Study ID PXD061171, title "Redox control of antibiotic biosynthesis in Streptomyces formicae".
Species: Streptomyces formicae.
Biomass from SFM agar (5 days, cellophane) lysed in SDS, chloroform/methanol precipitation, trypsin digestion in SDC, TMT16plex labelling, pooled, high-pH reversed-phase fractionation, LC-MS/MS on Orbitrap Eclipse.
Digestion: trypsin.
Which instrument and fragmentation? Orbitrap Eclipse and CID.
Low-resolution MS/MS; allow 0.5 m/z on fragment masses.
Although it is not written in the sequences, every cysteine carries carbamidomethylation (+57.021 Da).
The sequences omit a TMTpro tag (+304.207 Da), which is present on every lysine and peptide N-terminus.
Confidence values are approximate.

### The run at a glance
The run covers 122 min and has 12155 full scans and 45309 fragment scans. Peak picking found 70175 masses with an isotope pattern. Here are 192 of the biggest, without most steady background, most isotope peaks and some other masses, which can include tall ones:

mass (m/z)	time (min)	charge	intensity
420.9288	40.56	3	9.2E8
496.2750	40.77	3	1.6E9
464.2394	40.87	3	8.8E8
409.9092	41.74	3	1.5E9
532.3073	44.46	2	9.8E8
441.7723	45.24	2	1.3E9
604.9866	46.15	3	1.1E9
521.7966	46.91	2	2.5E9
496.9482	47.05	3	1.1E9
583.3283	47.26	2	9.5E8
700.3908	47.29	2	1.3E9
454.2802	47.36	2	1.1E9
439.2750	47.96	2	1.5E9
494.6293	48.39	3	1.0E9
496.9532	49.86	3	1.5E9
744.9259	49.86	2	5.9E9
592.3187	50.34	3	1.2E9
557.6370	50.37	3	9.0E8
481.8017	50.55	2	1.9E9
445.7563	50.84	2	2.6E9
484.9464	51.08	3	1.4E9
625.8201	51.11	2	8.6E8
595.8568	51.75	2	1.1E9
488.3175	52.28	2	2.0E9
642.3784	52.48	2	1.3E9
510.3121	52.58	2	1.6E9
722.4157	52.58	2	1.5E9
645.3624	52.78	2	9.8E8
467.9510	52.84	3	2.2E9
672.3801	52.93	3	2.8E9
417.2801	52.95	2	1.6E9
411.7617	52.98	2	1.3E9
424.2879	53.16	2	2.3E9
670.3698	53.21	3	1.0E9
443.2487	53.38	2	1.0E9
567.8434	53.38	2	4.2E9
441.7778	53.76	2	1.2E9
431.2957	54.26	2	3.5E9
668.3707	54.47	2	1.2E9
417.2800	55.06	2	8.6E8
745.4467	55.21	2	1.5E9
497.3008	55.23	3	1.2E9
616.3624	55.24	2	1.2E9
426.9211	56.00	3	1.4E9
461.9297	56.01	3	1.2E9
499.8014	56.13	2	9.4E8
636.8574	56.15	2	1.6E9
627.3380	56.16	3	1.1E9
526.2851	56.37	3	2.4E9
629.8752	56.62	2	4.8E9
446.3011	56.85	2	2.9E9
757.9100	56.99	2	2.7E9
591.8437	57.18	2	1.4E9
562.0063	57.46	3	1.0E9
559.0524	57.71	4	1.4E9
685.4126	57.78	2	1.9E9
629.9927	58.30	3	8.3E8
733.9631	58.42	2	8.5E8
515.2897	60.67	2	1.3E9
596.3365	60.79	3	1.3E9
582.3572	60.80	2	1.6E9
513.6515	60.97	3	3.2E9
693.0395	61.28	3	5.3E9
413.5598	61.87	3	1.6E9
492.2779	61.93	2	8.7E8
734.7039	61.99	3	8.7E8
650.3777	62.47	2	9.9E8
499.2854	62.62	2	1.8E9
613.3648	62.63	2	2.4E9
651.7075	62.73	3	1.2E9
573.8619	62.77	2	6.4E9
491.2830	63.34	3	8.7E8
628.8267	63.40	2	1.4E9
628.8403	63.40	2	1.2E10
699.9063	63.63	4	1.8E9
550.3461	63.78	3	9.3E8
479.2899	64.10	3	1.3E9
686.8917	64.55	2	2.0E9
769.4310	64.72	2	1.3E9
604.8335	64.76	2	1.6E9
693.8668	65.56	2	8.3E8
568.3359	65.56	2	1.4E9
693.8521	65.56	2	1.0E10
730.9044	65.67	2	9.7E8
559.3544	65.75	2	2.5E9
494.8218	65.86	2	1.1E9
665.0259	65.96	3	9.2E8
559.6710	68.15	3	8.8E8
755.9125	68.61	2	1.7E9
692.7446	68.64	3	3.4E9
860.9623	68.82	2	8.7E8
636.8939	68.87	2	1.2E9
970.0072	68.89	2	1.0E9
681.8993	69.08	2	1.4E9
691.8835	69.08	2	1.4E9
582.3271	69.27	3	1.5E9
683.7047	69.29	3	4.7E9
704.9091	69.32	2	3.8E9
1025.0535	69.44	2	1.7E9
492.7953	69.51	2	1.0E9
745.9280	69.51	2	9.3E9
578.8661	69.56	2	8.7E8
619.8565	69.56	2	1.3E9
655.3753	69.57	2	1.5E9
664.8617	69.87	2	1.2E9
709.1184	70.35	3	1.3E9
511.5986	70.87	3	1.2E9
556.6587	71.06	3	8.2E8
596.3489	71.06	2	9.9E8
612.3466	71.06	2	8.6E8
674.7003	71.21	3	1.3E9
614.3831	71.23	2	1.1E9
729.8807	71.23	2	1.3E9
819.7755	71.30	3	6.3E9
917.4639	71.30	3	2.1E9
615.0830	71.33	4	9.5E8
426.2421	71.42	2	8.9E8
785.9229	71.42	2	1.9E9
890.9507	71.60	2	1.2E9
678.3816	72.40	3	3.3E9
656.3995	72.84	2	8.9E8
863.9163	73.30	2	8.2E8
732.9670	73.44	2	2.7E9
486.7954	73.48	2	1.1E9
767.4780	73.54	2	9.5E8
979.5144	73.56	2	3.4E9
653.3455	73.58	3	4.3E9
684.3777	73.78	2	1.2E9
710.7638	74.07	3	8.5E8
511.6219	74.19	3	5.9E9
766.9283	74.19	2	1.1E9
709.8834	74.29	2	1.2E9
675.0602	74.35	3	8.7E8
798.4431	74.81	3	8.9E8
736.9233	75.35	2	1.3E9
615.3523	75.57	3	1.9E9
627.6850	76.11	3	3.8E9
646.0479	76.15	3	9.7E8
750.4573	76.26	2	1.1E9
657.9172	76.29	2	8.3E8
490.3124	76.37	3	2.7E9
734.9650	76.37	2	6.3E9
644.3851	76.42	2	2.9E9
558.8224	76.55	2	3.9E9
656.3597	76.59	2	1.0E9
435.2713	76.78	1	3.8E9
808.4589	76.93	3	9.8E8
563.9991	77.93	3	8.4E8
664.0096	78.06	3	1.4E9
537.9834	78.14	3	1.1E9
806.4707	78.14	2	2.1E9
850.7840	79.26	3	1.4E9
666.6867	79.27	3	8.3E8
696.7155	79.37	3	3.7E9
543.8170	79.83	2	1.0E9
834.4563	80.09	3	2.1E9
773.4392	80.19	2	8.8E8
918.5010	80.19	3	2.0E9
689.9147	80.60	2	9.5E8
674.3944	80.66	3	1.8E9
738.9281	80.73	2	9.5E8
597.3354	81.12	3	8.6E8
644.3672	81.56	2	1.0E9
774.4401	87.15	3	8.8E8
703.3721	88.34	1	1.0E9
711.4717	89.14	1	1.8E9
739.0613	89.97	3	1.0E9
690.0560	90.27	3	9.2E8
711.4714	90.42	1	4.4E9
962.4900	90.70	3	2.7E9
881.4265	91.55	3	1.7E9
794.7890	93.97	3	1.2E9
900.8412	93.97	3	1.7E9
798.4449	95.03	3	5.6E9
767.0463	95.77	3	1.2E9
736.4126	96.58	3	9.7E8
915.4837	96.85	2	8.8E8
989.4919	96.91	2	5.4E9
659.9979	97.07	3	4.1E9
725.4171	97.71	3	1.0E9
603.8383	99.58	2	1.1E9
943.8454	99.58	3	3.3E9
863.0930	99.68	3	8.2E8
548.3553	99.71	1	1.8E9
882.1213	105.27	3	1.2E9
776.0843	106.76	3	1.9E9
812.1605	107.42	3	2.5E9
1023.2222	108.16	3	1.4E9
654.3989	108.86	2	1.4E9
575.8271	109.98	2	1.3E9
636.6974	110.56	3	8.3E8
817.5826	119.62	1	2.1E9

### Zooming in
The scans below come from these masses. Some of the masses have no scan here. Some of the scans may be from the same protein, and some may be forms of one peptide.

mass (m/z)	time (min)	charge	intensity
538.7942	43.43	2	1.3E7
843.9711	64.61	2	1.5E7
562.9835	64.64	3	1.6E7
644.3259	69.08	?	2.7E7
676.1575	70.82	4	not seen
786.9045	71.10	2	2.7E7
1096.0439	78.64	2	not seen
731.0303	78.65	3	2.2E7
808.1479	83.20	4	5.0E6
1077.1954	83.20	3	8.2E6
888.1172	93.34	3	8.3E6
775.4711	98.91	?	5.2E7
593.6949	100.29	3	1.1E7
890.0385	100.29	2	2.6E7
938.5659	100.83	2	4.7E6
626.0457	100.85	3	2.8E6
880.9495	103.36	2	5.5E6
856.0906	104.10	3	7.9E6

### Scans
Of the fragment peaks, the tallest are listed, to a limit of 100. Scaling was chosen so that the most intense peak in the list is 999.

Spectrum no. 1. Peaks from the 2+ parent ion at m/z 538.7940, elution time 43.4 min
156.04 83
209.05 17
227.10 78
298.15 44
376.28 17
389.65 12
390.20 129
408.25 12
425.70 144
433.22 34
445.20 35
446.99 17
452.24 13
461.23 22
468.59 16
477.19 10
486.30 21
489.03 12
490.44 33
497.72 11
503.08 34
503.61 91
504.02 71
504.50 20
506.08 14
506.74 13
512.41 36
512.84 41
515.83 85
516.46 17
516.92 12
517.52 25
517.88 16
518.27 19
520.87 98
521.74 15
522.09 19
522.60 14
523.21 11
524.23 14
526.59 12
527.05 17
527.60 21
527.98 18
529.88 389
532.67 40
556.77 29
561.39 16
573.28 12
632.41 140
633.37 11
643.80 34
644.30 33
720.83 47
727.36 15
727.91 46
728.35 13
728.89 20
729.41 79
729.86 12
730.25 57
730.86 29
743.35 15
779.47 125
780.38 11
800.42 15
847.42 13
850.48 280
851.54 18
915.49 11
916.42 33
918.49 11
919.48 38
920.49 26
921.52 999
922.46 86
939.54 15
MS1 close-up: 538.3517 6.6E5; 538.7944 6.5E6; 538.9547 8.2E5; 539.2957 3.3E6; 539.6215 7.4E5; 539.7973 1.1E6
Fragment ions: 156.04 y_1 +H; 227.10 y_2 +A; 298.15 y_3 +A; 445.20 y_4 +F; 644.30 y_7 +AGA; 433.22 b_1 +Q; 632.41 b_4 +AGA; 779.47 b_5 +F; 850.48 b_6 +A; 921.52 b_7 +A; 486.30 b_2-H2O; 529.88 precursor-H2O++; 633.37 b_4 isotope; 780.38 b_5 isotope; 851.54 b_6 isotope; 922.46 b_7 isotope
Possible identities:
#1 QAGAFAAH - 0.99

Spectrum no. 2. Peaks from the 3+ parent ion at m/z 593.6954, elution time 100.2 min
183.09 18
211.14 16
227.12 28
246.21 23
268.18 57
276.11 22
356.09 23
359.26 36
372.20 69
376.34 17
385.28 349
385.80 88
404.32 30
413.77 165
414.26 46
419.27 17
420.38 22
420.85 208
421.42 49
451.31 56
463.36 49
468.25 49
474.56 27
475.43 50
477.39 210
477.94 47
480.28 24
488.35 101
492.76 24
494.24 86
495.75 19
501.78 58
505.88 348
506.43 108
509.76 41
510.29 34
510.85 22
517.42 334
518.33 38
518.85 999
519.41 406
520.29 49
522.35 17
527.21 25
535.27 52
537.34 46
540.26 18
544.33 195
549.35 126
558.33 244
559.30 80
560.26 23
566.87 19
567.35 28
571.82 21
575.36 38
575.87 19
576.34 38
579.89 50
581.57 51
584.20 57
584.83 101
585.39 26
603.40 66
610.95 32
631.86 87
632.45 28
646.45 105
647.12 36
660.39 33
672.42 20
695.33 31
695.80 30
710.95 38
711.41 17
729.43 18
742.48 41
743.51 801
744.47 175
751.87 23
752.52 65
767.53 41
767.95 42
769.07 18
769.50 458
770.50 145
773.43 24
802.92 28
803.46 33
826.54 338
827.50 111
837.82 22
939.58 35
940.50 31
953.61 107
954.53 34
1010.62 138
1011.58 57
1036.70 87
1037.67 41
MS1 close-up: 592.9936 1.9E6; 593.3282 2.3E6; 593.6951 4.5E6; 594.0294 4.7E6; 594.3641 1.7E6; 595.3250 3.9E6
Fragment ions: 246.21 y_2 +AR; 359.26 y_3 +L; 488.35 y_4 +E; 672.42 y_6 +LA; 769.50 y_7 +P; 385.28 y_7++; 826.54 y_8 +G; 413.77 y_8++; 939.58 y_9 +L; 1036.70 y_10 +P; 518.85 y_10++; 631.86 y_12++ +PE; 404.32 b_1 +V; 517.42 b_2 +L; 743.51 b_4 +PE; 420.85 b_5++ +P; 953.61 b_6 +L; 477.39 b_6++; 1010.62 b_7 +G; 505.88 b_7++; 610.95 b_9++ +PL; 646.45 b_10++ +A; 767.53 b_12++ +EL; 518.33 b_2 isotope; 744.47 b_4 isotope; 770.50 y_7 isotope; 827.50 y_8 isotope; 954.53 b_6 isotope; 1011.58 b_7 isotope; 1037.67 y_10 isotope
Possible identities:
#1 VLPEPLGPLAELAR - 0.99

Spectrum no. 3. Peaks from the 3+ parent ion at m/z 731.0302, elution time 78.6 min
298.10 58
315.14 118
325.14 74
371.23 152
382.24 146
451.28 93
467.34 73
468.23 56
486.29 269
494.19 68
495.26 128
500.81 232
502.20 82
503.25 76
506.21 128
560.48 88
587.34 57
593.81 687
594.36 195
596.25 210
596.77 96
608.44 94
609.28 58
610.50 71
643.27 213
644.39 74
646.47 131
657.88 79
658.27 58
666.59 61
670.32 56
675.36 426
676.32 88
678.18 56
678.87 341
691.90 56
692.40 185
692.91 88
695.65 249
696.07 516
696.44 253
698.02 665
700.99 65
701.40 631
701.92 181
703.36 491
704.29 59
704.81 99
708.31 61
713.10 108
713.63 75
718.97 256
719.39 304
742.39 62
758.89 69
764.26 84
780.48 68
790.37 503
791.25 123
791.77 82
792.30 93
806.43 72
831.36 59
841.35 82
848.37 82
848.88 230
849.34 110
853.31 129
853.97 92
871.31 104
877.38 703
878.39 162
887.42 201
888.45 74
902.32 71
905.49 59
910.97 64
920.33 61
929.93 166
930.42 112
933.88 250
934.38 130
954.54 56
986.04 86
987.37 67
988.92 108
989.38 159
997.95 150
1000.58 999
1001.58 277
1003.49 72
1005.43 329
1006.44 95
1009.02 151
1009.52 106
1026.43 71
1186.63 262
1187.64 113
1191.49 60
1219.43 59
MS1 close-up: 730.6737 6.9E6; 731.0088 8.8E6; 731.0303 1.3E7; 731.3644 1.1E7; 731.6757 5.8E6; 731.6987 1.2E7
Fragment ions: 371.23 y_3 +PVR; 486.29 y_4 +D; 703.36 y_6 +GC; 790.37 y_7 +S; 877.38 y_8 +S; 1005.43 y_9 +Q; 1191.49 y_10 +W; 596.25 y_10++; 758.89 y_13++ +PDL; 560.48 b_3 +AAL; 675.36 b_4 +D; 887.42 b_6 +PD; 1000.58 b_7 +L; 1186.63 b_8 +W; 593.81 b_8++; 657.88 b_9++ +Q; 701.40 b_10++ +S; 853.31 b_13++ +SGC; 910.97 b_14++ +D; 1009.02 b_16++ +PV; 692.40 b_10-H2O++; 676.32 b_4 isotope; 704.29 y_6 isotope; 791.25 y_7 isotope; 878.39 y_8 isotope; 888.45 b_6 isotope; 1001.58 b_7 isotope; 1006.44 y_9 isotope; 1187.64 b_8 isotope
Possible identities:
#1 AALDPDLWQSSGCDPVR - 0.99

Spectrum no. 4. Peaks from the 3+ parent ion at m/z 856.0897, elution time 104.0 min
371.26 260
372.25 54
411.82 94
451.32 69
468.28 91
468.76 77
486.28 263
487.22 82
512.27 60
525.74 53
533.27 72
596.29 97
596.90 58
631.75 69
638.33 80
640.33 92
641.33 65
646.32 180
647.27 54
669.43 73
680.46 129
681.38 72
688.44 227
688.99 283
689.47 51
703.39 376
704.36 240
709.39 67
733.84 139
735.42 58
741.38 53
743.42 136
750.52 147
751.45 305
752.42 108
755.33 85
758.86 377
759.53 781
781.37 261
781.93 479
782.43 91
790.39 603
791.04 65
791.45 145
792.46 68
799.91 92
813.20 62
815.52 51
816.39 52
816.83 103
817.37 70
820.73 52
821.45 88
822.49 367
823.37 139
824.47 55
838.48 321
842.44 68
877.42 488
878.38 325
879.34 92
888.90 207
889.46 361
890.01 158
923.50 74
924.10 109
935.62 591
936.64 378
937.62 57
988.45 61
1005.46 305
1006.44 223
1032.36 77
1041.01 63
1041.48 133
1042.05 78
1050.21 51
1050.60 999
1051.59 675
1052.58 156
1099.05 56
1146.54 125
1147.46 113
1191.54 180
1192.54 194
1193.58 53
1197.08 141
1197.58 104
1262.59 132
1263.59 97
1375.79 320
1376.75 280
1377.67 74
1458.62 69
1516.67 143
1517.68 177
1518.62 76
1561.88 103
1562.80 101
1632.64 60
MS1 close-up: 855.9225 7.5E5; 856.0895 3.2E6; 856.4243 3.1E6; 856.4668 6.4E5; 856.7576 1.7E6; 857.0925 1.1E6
Against scan 3, the neutral mass is about 375.18 Da heavier. Recurring here: that scan's y_4, y_6, y_7, y_8, y_9, y_10, y_10++ and y_13++. Shifted by that mass: scan 3's b_3 to 935.62 (b_6 here), b_4 to 1050.60 (b_7 here), b_6 to 1262.59 (b_9 here), b_7 to 1375.79 (b_10 here), b_8 to 1561.88 (b_11 here).
Fragment ions: 371.26 y_3 +PVR; 486.28 y_4 +D; 646.32 y_5 +C; 703.39 y_6 +G; 790.39 y_7 +S; 877.42 y_8 +S; 1005.46 y_9 +Q; 1191.54 y_10 +W; 596.29 y_10++; 1516.67 y_13 +PDL; 758.86 y_13++; 816.83 y_14++ +D; 533.27 b_2 +DL; 680.46 b_3 +F; 751.45 b_4 +A; 822.49 b_5 +A; 935.62 b_6 +L; 1050.60 b_7 +D; 1262.59 b_9 +PD; 1375.79 b_10 +L; 688.44 b_10++; 1561.88 b_11 +W; 781.37 b_11++; 888.90 b_13++ +QS; 1041.48 b_16++ +SGC; 988.45 y_9-NH3; 923.50 b_14-H2O++; 468.28 y_4-H2O or b_6++; 372.25 y_3 isotope; 487.22 y_4 isotope; 647.27 y_5 isotope; 681.38 b_3 isotope; 752.42 b_4 isotope; 823.37 b_5 isotope; 878.38 y_8 isotope; 936.64 b_6 isotope; 1006.44 y_9 isotope; 1051.59 b_7 isotope; 1263.59 b_9 isotope; 1376.75 b_10 isotope; 1562.80 b_11 isotope
Possible identities:
#1 DLFAALDPDLWQSSGCDPVR - 0.99

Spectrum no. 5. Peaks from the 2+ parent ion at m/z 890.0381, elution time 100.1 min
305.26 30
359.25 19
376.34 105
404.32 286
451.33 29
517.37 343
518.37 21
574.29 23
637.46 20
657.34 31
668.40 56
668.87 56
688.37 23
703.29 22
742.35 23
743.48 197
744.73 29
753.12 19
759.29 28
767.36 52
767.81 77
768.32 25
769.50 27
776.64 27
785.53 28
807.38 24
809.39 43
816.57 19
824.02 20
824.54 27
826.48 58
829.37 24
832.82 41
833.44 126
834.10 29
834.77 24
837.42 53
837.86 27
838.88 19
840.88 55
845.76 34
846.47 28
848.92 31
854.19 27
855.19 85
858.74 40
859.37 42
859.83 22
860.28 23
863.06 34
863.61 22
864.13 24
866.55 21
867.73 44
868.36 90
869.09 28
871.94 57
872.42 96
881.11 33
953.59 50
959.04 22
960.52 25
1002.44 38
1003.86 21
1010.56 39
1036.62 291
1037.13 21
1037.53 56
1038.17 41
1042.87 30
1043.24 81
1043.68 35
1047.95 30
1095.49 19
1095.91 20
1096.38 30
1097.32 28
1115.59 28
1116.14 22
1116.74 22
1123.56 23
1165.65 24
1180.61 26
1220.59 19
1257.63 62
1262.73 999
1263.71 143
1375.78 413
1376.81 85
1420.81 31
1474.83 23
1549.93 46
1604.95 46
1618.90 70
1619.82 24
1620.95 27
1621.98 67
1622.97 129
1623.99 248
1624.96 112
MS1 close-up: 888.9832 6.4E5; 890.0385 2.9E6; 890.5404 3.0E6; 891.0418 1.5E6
Same neutral mass as scan 2, in a different charge state and at about the same time. Shared peaks include scan 2's b_2, b_4, b_6, b_7, y_3, y_7, y_8 and y_10.
Fragment ions: 359.25 y_3 +LAR; 769.50 y_7; 826.48 y_8 +G; 1036.62 y_10 +PL; 1165.65 y_11 +E; 1262.73 y_12 +P; 1375.78 y_13 +L; 688.37 y_13++; 404.32 b_1 +V; 517.37 b_2 +L; 743.48 b_4 +PE; 953.59 b_6 +PL; 1010.56 b_7 +G; 1420.81 b_11; 1604.95 b_13 +LA; 376.34 a_1; 518.37 b_2 isotope; 1263.71 y_12 isotope; 1376.81 y_13 isotope
Possible identities:
#1 VLPEPLGPLAELAR - 0.99

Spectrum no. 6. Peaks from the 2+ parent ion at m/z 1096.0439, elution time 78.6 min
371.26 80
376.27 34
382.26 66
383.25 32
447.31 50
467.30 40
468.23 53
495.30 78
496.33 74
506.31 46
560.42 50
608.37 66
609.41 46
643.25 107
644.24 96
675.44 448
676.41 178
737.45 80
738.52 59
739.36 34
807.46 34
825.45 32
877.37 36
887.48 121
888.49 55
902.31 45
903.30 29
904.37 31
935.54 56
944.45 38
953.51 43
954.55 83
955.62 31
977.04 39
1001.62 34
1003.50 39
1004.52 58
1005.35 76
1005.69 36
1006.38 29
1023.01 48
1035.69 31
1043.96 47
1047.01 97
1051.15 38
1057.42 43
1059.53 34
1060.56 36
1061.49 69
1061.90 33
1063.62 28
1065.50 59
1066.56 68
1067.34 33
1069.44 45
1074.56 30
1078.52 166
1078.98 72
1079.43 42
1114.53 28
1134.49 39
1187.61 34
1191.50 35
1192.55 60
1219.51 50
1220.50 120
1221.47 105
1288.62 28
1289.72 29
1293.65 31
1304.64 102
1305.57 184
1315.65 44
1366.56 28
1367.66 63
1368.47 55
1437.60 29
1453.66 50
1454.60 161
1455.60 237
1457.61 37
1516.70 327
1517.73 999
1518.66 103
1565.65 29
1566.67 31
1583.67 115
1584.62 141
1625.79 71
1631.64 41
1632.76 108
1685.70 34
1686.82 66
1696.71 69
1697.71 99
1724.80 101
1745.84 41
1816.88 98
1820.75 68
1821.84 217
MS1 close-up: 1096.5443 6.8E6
The same neutral mass as scan 3, at another charge and at about the same time. The peaks in common include scan 3's b_3, b_4, b_6, y_3, y_8 and y_10.
Fragment ions: 371.26 y_3 +PVR; 877.37 y_8; 1191.50 y_10 +WQ; 1304.64 y_11 +L; 1516.70 y_13 +PD; 1631.64 y_14 +D; 376.27 b_1 +A; 447.31 b_2 +A; 560.42 b_3 +L; 675.44 b_4 +D; 887.48 b_6 +PD; 468.23 y_4-H2O; 1517.73 a_12; 676.41 b_4 isotope; 888.49 b_6 isotope
Possible identities:
#1 AALDPDLWQSSGCDPVR - 0.99

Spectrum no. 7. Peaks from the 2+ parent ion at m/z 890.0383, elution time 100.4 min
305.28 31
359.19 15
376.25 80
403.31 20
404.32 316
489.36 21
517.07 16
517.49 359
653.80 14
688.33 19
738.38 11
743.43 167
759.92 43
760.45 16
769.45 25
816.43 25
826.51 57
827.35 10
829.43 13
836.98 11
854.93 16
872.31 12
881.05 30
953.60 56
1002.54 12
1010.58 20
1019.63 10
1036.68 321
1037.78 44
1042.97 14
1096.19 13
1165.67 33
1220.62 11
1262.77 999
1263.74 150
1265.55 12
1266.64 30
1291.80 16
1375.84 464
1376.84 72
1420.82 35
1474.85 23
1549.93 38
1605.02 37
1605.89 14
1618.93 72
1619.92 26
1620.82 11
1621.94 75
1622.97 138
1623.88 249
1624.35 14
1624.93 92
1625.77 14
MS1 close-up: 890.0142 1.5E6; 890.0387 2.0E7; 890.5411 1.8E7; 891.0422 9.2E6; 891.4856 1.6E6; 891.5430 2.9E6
Same precursor as scan 5 and at about the same time. The peaks in common include that scan's b_11, b_13, y_7, y_8, y_10, y_11, y_12 and y_13.
Fragment ions: 769.45 y_7; 826.51 y_8 +G; 1036.68 y_10 +PL; 1165.67 y_11 +E; 1262.77 y_12 +P; 1375.84 y_13 +L; 404.32 b_1 +V; 517.49 b_2 +L; 743.43 b_4 +PE; 953.60 b_6 +PL; 1291.80 b_10; 1420.82 b_11 +E; 1605.02 b_13 +LA; 489.36 a_2; 881.05 precursor-H2O++; 827.35 y_8 isotope; 1037.78 y_10 isotope; 1263.74 y_12 isotope; 1376.84 y_13 isotope; 1605.89 b_13 isotope
Possible identities:
#1 VLPEPLGPLAELAR - 0.99

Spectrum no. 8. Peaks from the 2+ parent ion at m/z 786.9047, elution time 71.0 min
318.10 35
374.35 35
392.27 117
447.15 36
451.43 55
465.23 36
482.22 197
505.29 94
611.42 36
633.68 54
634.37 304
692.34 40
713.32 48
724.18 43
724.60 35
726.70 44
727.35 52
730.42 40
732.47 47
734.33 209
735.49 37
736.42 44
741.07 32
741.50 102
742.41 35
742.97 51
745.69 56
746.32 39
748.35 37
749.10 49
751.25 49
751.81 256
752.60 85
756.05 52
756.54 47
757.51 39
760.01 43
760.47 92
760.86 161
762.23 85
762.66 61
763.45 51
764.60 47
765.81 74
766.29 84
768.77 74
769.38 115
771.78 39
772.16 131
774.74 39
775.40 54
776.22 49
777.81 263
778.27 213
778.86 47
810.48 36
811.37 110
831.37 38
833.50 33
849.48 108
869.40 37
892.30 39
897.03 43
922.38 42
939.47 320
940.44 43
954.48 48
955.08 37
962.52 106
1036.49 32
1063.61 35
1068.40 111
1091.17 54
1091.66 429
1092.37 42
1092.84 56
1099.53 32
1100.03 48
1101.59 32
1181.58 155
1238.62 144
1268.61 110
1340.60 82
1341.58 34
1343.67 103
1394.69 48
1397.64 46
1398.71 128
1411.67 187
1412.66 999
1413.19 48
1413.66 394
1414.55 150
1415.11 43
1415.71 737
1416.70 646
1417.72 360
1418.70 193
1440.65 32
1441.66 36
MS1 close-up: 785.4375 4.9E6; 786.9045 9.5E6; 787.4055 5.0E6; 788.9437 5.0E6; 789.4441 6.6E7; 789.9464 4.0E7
Fragment ions: 482.22 y_3 +FCR; 811.37 y_6 +SLE; 939.47 y_7 +Q; 1068.40 y_8 +E; 1181.58 y_9 +L; 392.27 b_1 +S; 505.29 b_2 +L; 634.37 b_3 +E; 849.48 b_5 +QS; 962.52 b_6 +L; 1091.66 b_7 +E; 1238.62 b_8 +F; 1398.71 b_9 +C; 318.10 y_2-NH3; 465.23 y_3-NH3; 922.38 y_7-NH3; 831.37 b_5-H2O; 1063.61 a_7; 777.81 precursor-H2O++; 940.44 y_7 isotope
Possible identities:
#1 SLEQSLEFCR - 0.99

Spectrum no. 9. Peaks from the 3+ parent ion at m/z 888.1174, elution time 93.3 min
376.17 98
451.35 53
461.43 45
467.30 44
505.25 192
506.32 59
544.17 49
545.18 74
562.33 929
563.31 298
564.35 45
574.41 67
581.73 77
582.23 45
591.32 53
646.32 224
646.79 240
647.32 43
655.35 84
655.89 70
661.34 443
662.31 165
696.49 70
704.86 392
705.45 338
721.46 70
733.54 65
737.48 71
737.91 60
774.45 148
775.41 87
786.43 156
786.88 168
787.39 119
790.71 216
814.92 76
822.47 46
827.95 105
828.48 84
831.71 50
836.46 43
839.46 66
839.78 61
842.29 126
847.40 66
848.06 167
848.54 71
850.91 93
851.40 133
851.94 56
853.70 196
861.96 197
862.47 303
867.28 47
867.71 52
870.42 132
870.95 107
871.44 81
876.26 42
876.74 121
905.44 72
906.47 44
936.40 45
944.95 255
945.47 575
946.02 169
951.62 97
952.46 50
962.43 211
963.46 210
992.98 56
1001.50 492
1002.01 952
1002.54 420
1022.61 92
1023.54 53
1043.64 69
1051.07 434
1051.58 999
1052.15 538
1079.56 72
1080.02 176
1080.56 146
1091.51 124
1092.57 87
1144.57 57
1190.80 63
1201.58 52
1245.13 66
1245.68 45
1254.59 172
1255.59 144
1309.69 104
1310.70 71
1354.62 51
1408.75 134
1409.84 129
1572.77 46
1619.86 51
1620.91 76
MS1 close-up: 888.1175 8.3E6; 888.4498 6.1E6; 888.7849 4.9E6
Fragment ions: 376.17 y_3 +NSR; 505.25 y_4 +E; 562.33 y_5 +G; 661.34 y_6 +V; 774.45 y_7 +I; 905.44 y_8 +M; 962.43 y_9 +G; 1091.51 y_10 +E; 1254.59 y_11 +Y; 461.43 b_2 +GV; 574.41 b_3 +I; 721.46 b_4 +F; 822.47 b_5 +T; 951.62 b_6 +E; 1022.61 b_7 +A; 1309.69 b_10 +GTE; 655.35 b_10++; 1408.75 b_11 +V; 704.86 b_11++; 786.88 b_12++ +Y; 851.40 b_13++ +E; 944.95 b_15++ +GM; 1002.01 b_16++ +I; 1051.07 b_17++ +V; 1080.02 b_18++ +G; 544.17 y_5-H2O; 870.42 b_14-H2O++; 506.32 y_4 isotope; 563.31 y_5 isotope; 662.31 y_6 isotope; 775.41 y_7 isotope; 906.47 y_8 isotope; 952.46 b_6 isotope; 1023.54 b_7 isotope; 1092.57 y_10 isotope; 1255.59 y_11 isotope; 1310.70 b_10 isotope; 1409.84 b_11 isotope
Possible identities:
#1 GVIFTEAGTEVYEGMIVGENSR - 0.99

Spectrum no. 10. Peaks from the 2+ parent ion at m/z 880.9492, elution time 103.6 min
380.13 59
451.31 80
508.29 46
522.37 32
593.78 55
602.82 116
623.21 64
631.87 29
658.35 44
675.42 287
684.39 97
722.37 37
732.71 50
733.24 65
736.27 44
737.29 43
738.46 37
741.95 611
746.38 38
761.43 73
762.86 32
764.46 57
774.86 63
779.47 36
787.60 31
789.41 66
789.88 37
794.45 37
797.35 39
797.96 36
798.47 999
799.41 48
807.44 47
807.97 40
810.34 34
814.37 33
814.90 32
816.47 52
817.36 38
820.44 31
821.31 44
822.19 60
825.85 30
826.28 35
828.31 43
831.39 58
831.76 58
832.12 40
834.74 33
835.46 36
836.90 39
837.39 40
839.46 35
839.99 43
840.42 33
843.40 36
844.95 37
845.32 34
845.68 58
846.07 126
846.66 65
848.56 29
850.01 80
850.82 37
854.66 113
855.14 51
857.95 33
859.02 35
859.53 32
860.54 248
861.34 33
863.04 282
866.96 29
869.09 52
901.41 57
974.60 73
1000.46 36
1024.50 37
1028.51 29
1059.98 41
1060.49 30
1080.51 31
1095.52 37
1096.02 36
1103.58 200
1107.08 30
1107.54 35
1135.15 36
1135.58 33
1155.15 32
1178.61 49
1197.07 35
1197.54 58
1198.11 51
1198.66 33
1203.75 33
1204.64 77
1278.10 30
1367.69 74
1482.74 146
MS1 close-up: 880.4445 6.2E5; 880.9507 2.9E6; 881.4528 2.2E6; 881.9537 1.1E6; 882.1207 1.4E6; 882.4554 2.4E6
Fragment ions: 658.35 y_5; 901.41 y_7 +NE; 1000.46 y_8 +V; 761.43 b_4; 860.54 b_5 +V; 974.60 b_6 +N; 1103.58 b_7 +E; 1204.64 b_8 +T; 1367.69 b_9 +Y; 1482.74 b_10 +D
Possible identities:
#1 IDEVVNETYDLF - 0.90

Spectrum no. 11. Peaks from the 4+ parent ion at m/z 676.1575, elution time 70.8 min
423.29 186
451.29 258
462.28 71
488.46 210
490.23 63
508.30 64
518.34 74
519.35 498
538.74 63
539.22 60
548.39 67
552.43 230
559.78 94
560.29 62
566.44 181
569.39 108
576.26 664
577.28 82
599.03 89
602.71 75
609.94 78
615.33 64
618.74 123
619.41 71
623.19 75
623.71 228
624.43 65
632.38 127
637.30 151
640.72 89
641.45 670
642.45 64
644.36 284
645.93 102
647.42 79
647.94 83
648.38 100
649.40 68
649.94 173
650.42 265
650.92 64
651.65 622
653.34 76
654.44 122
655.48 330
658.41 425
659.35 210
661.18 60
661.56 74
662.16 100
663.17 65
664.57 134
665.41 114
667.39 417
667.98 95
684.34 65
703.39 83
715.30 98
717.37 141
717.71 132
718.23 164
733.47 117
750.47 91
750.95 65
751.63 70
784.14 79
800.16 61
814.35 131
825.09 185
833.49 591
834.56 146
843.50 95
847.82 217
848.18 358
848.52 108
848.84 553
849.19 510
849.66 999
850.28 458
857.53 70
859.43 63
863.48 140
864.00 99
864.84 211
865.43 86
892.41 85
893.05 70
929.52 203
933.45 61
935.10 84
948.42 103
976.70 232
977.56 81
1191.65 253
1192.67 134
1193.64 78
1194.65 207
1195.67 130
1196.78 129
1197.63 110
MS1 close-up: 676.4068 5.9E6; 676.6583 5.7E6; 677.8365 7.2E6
Fragment ions: 451.29 y_1 +K; 552.43 y_2 +T; 651.65 y_3 +V; 750.47 y_4 +V; 833.49 y_10++; 462.28 b_5++; 569.39 b_7++ +LT; 863.48 b_10++ +VGK; 576.26 b_10+++; 733.47 y_8++ or y_4-NH3; 976.70 y_6 or b_12++
Possible identities:
#1 REGFELTVGKPEVVTK - 0.99

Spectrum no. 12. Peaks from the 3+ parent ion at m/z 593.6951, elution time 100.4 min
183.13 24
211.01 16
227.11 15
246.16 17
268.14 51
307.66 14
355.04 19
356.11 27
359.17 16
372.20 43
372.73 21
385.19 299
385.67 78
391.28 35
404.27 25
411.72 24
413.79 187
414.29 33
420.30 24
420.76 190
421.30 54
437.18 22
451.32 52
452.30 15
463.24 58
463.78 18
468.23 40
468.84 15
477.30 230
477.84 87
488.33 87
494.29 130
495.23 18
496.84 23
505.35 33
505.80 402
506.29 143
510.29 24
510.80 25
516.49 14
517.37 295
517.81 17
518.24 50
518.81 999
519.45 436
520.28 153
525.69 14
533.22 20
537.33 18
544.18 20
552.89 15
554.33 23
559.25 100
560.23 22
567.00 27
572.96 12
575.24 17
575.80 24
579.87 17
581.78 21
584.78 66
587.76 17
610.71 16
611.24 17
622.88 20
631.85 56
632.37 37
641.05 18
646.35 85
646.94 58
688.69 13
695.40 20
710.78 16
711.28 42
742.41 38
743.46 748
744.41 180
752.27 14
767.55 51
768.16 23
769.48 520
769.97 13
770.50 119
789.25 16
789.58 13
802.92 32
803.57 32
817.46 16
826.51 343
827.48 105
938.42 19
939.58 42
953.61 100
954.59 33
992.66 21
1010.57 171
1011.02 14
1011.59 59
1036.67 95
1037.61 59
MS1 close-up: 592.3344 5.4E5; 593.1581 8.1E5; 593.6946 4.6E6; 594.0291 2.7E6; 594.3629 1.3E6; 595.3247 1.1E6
The same precursor as scan 2 and at about the same time. The peaks in common include scan 2's y_7, y_7++, y_8, y_8++, y_9, y_10, y_10++ and y_12++.
Fragment ions: 488.33 y_4; 559.25 y_5 +A; 769.48 y_7 +PL; 385.19 y_7++; 826.51 y_8 +G; 413.79 y_8++; 939.58 y_9 +L; 1036.67 y_10 +P; 518.81 y_10++; 631.85 y_12++ +PE; 404.27 b_1 +V; 517.37 b_2 +L; 743.46 b_4 +PE; 420.76 b_5++ +P; 953.61 b_6 +L; 477.30 b_6++; 1010.57 b_7 +G; 505.80 b_7++; 554.33 b_8++ +P; 646.35 b_10++ +LA; 767.55 b_12++ +EL; 992.66 b_7-H2O; 496.84 b_7-H2O++; 560.23 y_5 isotope; 744.41 b_4 isotope; 827.48 y_8 isotope; 954.59 b_6 isotope; 1037.61 y_10 isotope
Possible identities:
#1 VLPEPLGPLAELAR - 0.99

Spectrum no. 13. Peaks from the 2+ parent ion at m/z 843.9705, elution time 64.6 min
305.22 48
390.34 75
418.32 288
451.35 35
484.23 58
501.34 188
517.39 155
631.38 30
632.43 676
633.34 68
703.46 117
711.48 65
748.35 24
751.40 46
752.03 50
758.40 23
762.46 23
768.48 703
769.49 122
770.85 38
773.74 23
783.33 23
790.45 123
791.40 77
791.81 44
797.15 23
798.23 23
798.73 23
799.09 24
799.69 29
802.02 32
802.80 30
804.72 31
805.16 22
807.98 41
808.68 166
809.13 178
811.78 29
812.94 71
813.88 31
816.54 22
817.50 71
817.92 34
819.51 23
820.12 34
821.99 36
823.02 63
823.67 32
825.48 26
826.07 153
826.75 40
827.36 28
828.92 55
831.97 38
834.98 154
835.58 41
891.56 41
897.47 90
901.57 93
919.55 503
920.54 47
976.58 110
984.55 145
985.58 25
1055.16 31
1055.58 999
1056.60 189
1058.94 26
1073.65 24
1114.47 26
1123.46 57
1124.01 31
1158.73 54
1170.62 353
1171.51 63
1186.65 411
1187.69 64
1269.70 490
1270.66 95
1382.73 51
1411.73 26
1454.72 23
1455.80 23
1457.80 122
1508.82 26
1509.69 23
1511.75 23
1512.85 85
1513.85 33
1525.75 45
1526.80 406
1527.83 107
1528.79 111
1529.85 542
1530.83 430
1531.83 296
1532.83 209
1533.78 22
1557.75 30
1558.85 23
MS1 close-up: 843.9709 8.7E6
Fragment ions: 501.34 y_4; 711.48 y_6 +PL; 768.48 y_7 +G; 897.47 y_8 +E; 984.55 y_9 +S; 1055.58 y_10 +A; 1170.62 y_11 +D; 1269.70 y_12 +V; 418.32 b_1 +L; 517.39 b_2 +V; 632.43 b_3 +D; 703.46 b_4 +A; 790.45 b_5 +S; 919.55 b_6 +E; 976.58 b_7 +G; 1073.65 b_8 +P; 1186.65 b_9 +L; 1411.73 b_11 +PQ; 1512.85 b_12 +T; 751.40 y_7-NH3; 901.57 b_6-H2O; 390.34 a_1; 762.46 a_5; 891.56 a_6; 1158.73 a_9; 834.98 precursor-H2O++; 633.34 b_3 isotope; 769.49 y_7 isotope; 791.40 b_5 isotope; 920.54 b_6 isotope; 985.58 y_9 isotope; 1056.60 y_10 isotope; 1171.51 y_11 isotope; 1187.69 b_9 isotope; 1270.66 y_12 isotope; 1513.85 b_12 isotope
Possible identities:
#1 LVDASEGPLPQTR - 0.99

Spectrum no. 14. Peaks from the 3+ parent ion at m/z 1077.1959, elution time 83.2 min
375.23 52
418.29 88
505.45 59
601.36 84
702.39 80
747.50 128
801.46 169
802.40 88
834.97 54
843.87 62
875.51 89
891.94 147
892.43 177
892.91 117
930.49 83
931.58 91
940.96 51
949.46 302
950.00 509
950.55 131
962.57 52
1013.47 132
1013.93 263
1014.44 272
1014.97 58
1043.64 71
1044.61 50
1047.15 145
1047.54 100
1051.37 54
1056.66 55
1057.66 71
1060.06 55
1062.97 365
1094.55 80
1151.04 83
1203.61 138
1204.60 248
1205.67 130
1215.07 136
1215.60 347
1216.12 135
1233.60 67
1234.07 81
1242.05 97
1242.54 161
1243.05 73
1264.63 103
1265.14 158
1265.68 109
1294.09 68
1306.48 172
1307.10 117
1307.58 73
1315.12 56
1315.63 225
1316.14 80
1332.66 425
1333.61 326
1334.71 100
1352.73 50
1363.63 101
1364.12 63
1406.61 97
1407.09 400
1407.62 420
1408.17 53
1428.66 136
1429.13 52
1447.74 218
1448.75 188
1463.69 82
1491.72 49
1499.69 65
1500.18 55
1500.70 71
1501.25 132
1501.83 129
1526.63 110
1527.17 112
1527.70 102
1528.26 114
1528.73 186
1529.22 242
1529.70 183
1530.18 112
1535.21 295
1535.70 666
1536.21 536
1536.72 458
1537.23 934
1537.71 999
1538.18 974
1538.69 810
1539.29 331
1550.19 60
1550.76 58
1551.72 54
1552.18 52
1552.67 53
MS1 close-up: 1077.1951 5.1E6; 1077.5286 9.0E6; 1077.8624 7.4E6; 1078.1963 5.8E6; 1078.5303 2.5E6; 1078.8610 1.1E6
Fragment ions: 375.23 y_3 +TVR; 601.36 y_5 +PE; 702.39 y_6 +T; 801.46 y_7 +V; 930.49 y_8 +E; 1043.64 y_9 +I; 1203.61 y_10 +C; 1332.66 y_11 +E; 1447.74 y_12 +D; 1013.47 y_16++; 1242.54 y_20++; 1407.09 y_23++ +SLE; 418.29 b_1 +L; 505.45 b_2 +S; 747.50 b_4 +LE; 875.51 b_5 +Q; 962.57 b_6 +S; 1204.60 b_8 +LE; 892.43 b_12++; 949.46 b_13++ +D; 1014.44 b_14++ +E; 1151.04 b_16++ +CI; 1215.07 b_17++ +E; 1264.63 b_18++ +V; 1315.12 b_19++ +T; 1428.66 b_21++ +PE; 1057.66 b_7-H2O; 802.40 y_7 isotope; 1044.61 y_9 isotope; 1205.67 b_8 isotope; 1333.61 y_11 isotope; 1448.75 y_12 isotope
Possible identities:
#1 LSLEQSLEFCRDDECIEVTPETVR - 0.99

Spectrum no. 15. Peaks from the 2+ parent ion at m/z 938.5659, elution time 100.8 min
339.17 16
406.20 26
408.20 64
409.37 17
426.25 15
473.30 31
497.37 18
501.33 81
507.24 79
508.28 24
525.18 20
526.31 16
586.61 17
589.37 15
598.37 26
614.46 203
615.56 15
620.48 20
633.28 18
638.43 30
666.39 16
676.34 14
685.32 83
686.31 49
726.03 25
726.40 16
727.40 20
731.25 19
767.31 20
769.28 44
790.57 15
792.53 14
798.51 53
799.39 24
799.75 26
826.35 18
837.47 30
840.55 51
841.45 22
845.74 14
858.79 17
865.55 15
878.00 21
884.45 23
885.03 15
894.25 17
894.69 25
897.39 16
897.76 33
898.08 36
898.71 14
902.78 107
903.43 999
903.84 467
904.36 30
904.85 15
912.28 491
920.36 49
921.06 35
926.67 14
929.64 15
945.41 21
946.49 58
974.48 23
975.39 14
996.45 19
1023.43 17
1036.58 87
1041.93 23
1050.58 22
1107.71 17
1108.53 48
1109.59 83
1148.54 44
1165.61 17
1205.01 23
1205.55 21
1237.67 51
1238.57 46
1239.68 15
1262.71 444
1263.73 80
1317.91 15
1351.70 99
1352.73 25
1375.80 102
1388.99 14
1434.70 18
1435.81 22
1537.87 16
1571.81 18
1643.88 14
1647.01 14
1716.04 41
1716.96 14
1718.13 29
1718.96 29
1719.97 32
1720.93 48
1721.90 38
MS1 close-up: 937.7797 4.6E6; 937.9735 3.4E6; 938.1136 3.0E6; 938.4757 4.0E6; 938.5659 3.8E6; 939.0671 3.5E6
Against scan 2, this peptide measures about 97.05 Da heavier. Recurring here: scan 2's y_10. Moved by the same mass: scan 2's b_1 to 501.33 (b_2 here), b_2 to 614.46 (b_3 here), b_4 to 840.55 (b_5 here), b_6 to 1050.58 (b_7 here), b_7 to 1107.71 (b_8 here).
Fragment ions: 1036.58 y_10; 1262.71 y_12 +PE; 1375.80 y_13 +L; 501.33 b_2 +PV; 614.46 b_3 +L; 840.55 b_5 +PE; 1050.58 b_7 +PL; 1107.71 b_8 +G; 1148.54 y_11-NH3; 473.30 a_2; 615.56 b_3 isotope; 841.45 b_5 isotope; 1263.73 y_12 isotope
Possible identities:
#1 PVLPEPLGPLAELAR - 0.99

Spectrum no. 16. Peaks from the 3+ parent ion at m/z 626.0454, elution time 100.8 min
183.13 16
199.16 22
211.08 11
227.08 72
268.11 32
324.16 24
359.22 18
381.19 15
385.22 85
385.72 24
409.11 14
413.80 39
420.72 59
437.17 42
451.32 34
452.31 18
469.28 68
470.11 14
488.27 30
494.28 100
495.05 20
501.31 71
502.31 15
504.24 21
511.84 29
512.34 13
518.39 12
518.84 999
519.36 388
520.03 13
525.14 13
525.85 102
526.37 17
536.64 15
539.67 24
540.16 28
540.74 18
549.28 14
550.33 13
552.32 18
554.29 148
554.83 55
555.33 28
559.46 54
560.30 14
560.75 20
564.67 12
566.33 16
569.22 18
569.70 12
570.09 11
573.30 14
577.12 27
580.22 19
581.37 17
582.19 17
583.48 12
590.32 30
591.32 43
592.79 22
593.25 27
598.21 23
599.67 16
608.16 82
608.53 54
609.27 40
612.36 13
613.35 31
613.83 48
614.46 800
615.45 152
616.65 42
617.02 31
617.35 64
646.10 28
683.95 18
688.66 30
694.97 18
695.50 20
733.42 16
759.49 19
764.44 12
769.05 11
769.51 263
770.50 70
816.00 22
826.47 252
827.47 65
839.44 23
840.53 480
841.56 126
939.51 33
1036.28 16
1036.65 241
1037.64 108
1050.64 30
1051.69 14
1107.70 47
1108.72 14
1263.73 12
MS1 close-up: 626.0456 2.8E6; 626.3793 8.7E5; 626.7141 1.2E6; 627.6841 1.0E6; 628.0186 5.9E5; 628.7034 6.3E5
Same neutral mass as scan 15, in a different charge state and at about the same time. Recurring here: scan 15's b_2, b_3, b_5, b_7, b_8 and y_10.
Fragment ions: 488.27 y_4; 559.46 y_5 +A; 769.51 y_7 +PL; 385.22 y_7++; 826.47 y_8 +G; 413.80 y_8++; 939.51 y_9 +L; 1036.65 y_10 +P; 518.84 y_10++; 688.66 y_13++ +LPE; 501.31 b_2 +PV; 614.46 b_3 +L; 840.53 b_5 +PE; 1050.64 b_7 +PL; 525.85 b_7++; 1107.70 b_8 +G; 554.29 b_8++; 816.00 b_13++; 502.31 b_2 isotope; 560.30 y_5 isotope; 615.45 b_3 isotope; 770.50 y_7 isotope; 827.47 y_8 isotope; 841.56 b_5 isotope; 1037.64 y_10 isotope; 1051.69 b_7 isotope; 1108.72 b_8 isotope
Possible identities:
#1 PVLPEPLGPLAELAR - 0.99

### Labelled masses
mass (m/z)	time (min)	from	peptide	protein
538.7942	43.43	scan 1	QAGAFAAH	bipA
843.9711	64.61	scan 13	LVDASEGPLPQTR	bipA
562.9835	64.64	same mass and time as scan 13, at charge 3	LVDASEGPLPQTR	bipA
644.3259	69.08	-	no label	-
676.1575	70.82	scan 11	REGFELTVGKPEVVTK	bipA
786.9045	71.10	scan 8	SLEQSLEFCR	bipA
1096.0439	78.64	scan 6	AALDPDLWQSSGCDPVR	glycogen phosphorylase (A0A291QG66)
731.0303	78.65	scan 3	AALDPDLWQSSGCDPVR	glycogen phosphorylase (A0A291QG66)
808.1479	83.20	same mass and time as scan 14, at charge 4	LSLEQSLEFCRDDECIEVTPETVR	bipA
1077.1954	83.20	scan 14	LSLEQSLEFCRDDECIEVTPETVR	bipA
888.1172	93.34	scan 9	GVIFTEAGTEVYEGMIVGENSR	bipA
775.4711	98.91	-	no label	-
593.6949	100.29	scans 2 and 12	VLPEPLGPLAELAR	glycogen phosphorylase (A0A291QG66)
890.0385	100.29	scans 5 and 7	VLPEPLGPLAELAR	glycogen phosphorylase (A0A291QG66)
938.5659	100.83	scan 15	PVLPEPLGPLAELAR	glycogen phosphorylase (A0A291QG66)
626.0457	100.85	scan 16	PVLPEPLGPLAELAR	glycogen phosphorylase (A0A291QG66)
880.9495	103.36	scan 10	IDEVVNETYDLF	bipA
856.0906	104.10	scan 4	DLFAALDPDLWQSSGCDPVR	glycogen phosphorylase (A0A291QG66)

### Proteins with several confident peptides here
- Scans 1, 8, 9, 10, 11, 13 and 14: 7 peptides of Large ribosomal subunit assembly factor BipA (bipA, A0A291QF95). These scans cover residues 30-37, 108-120, 147-158, 393-408, 525-546 and 580-603 of its 624 residues.
- Scans 2, 3, 4, 5, 6, 7, 12, 15 and 16: 4 peptides of glycogen phosphorylase (KY5_5584, A0A291QG66). These scans cover residues 11-25 and 37-56 of its 886 residues.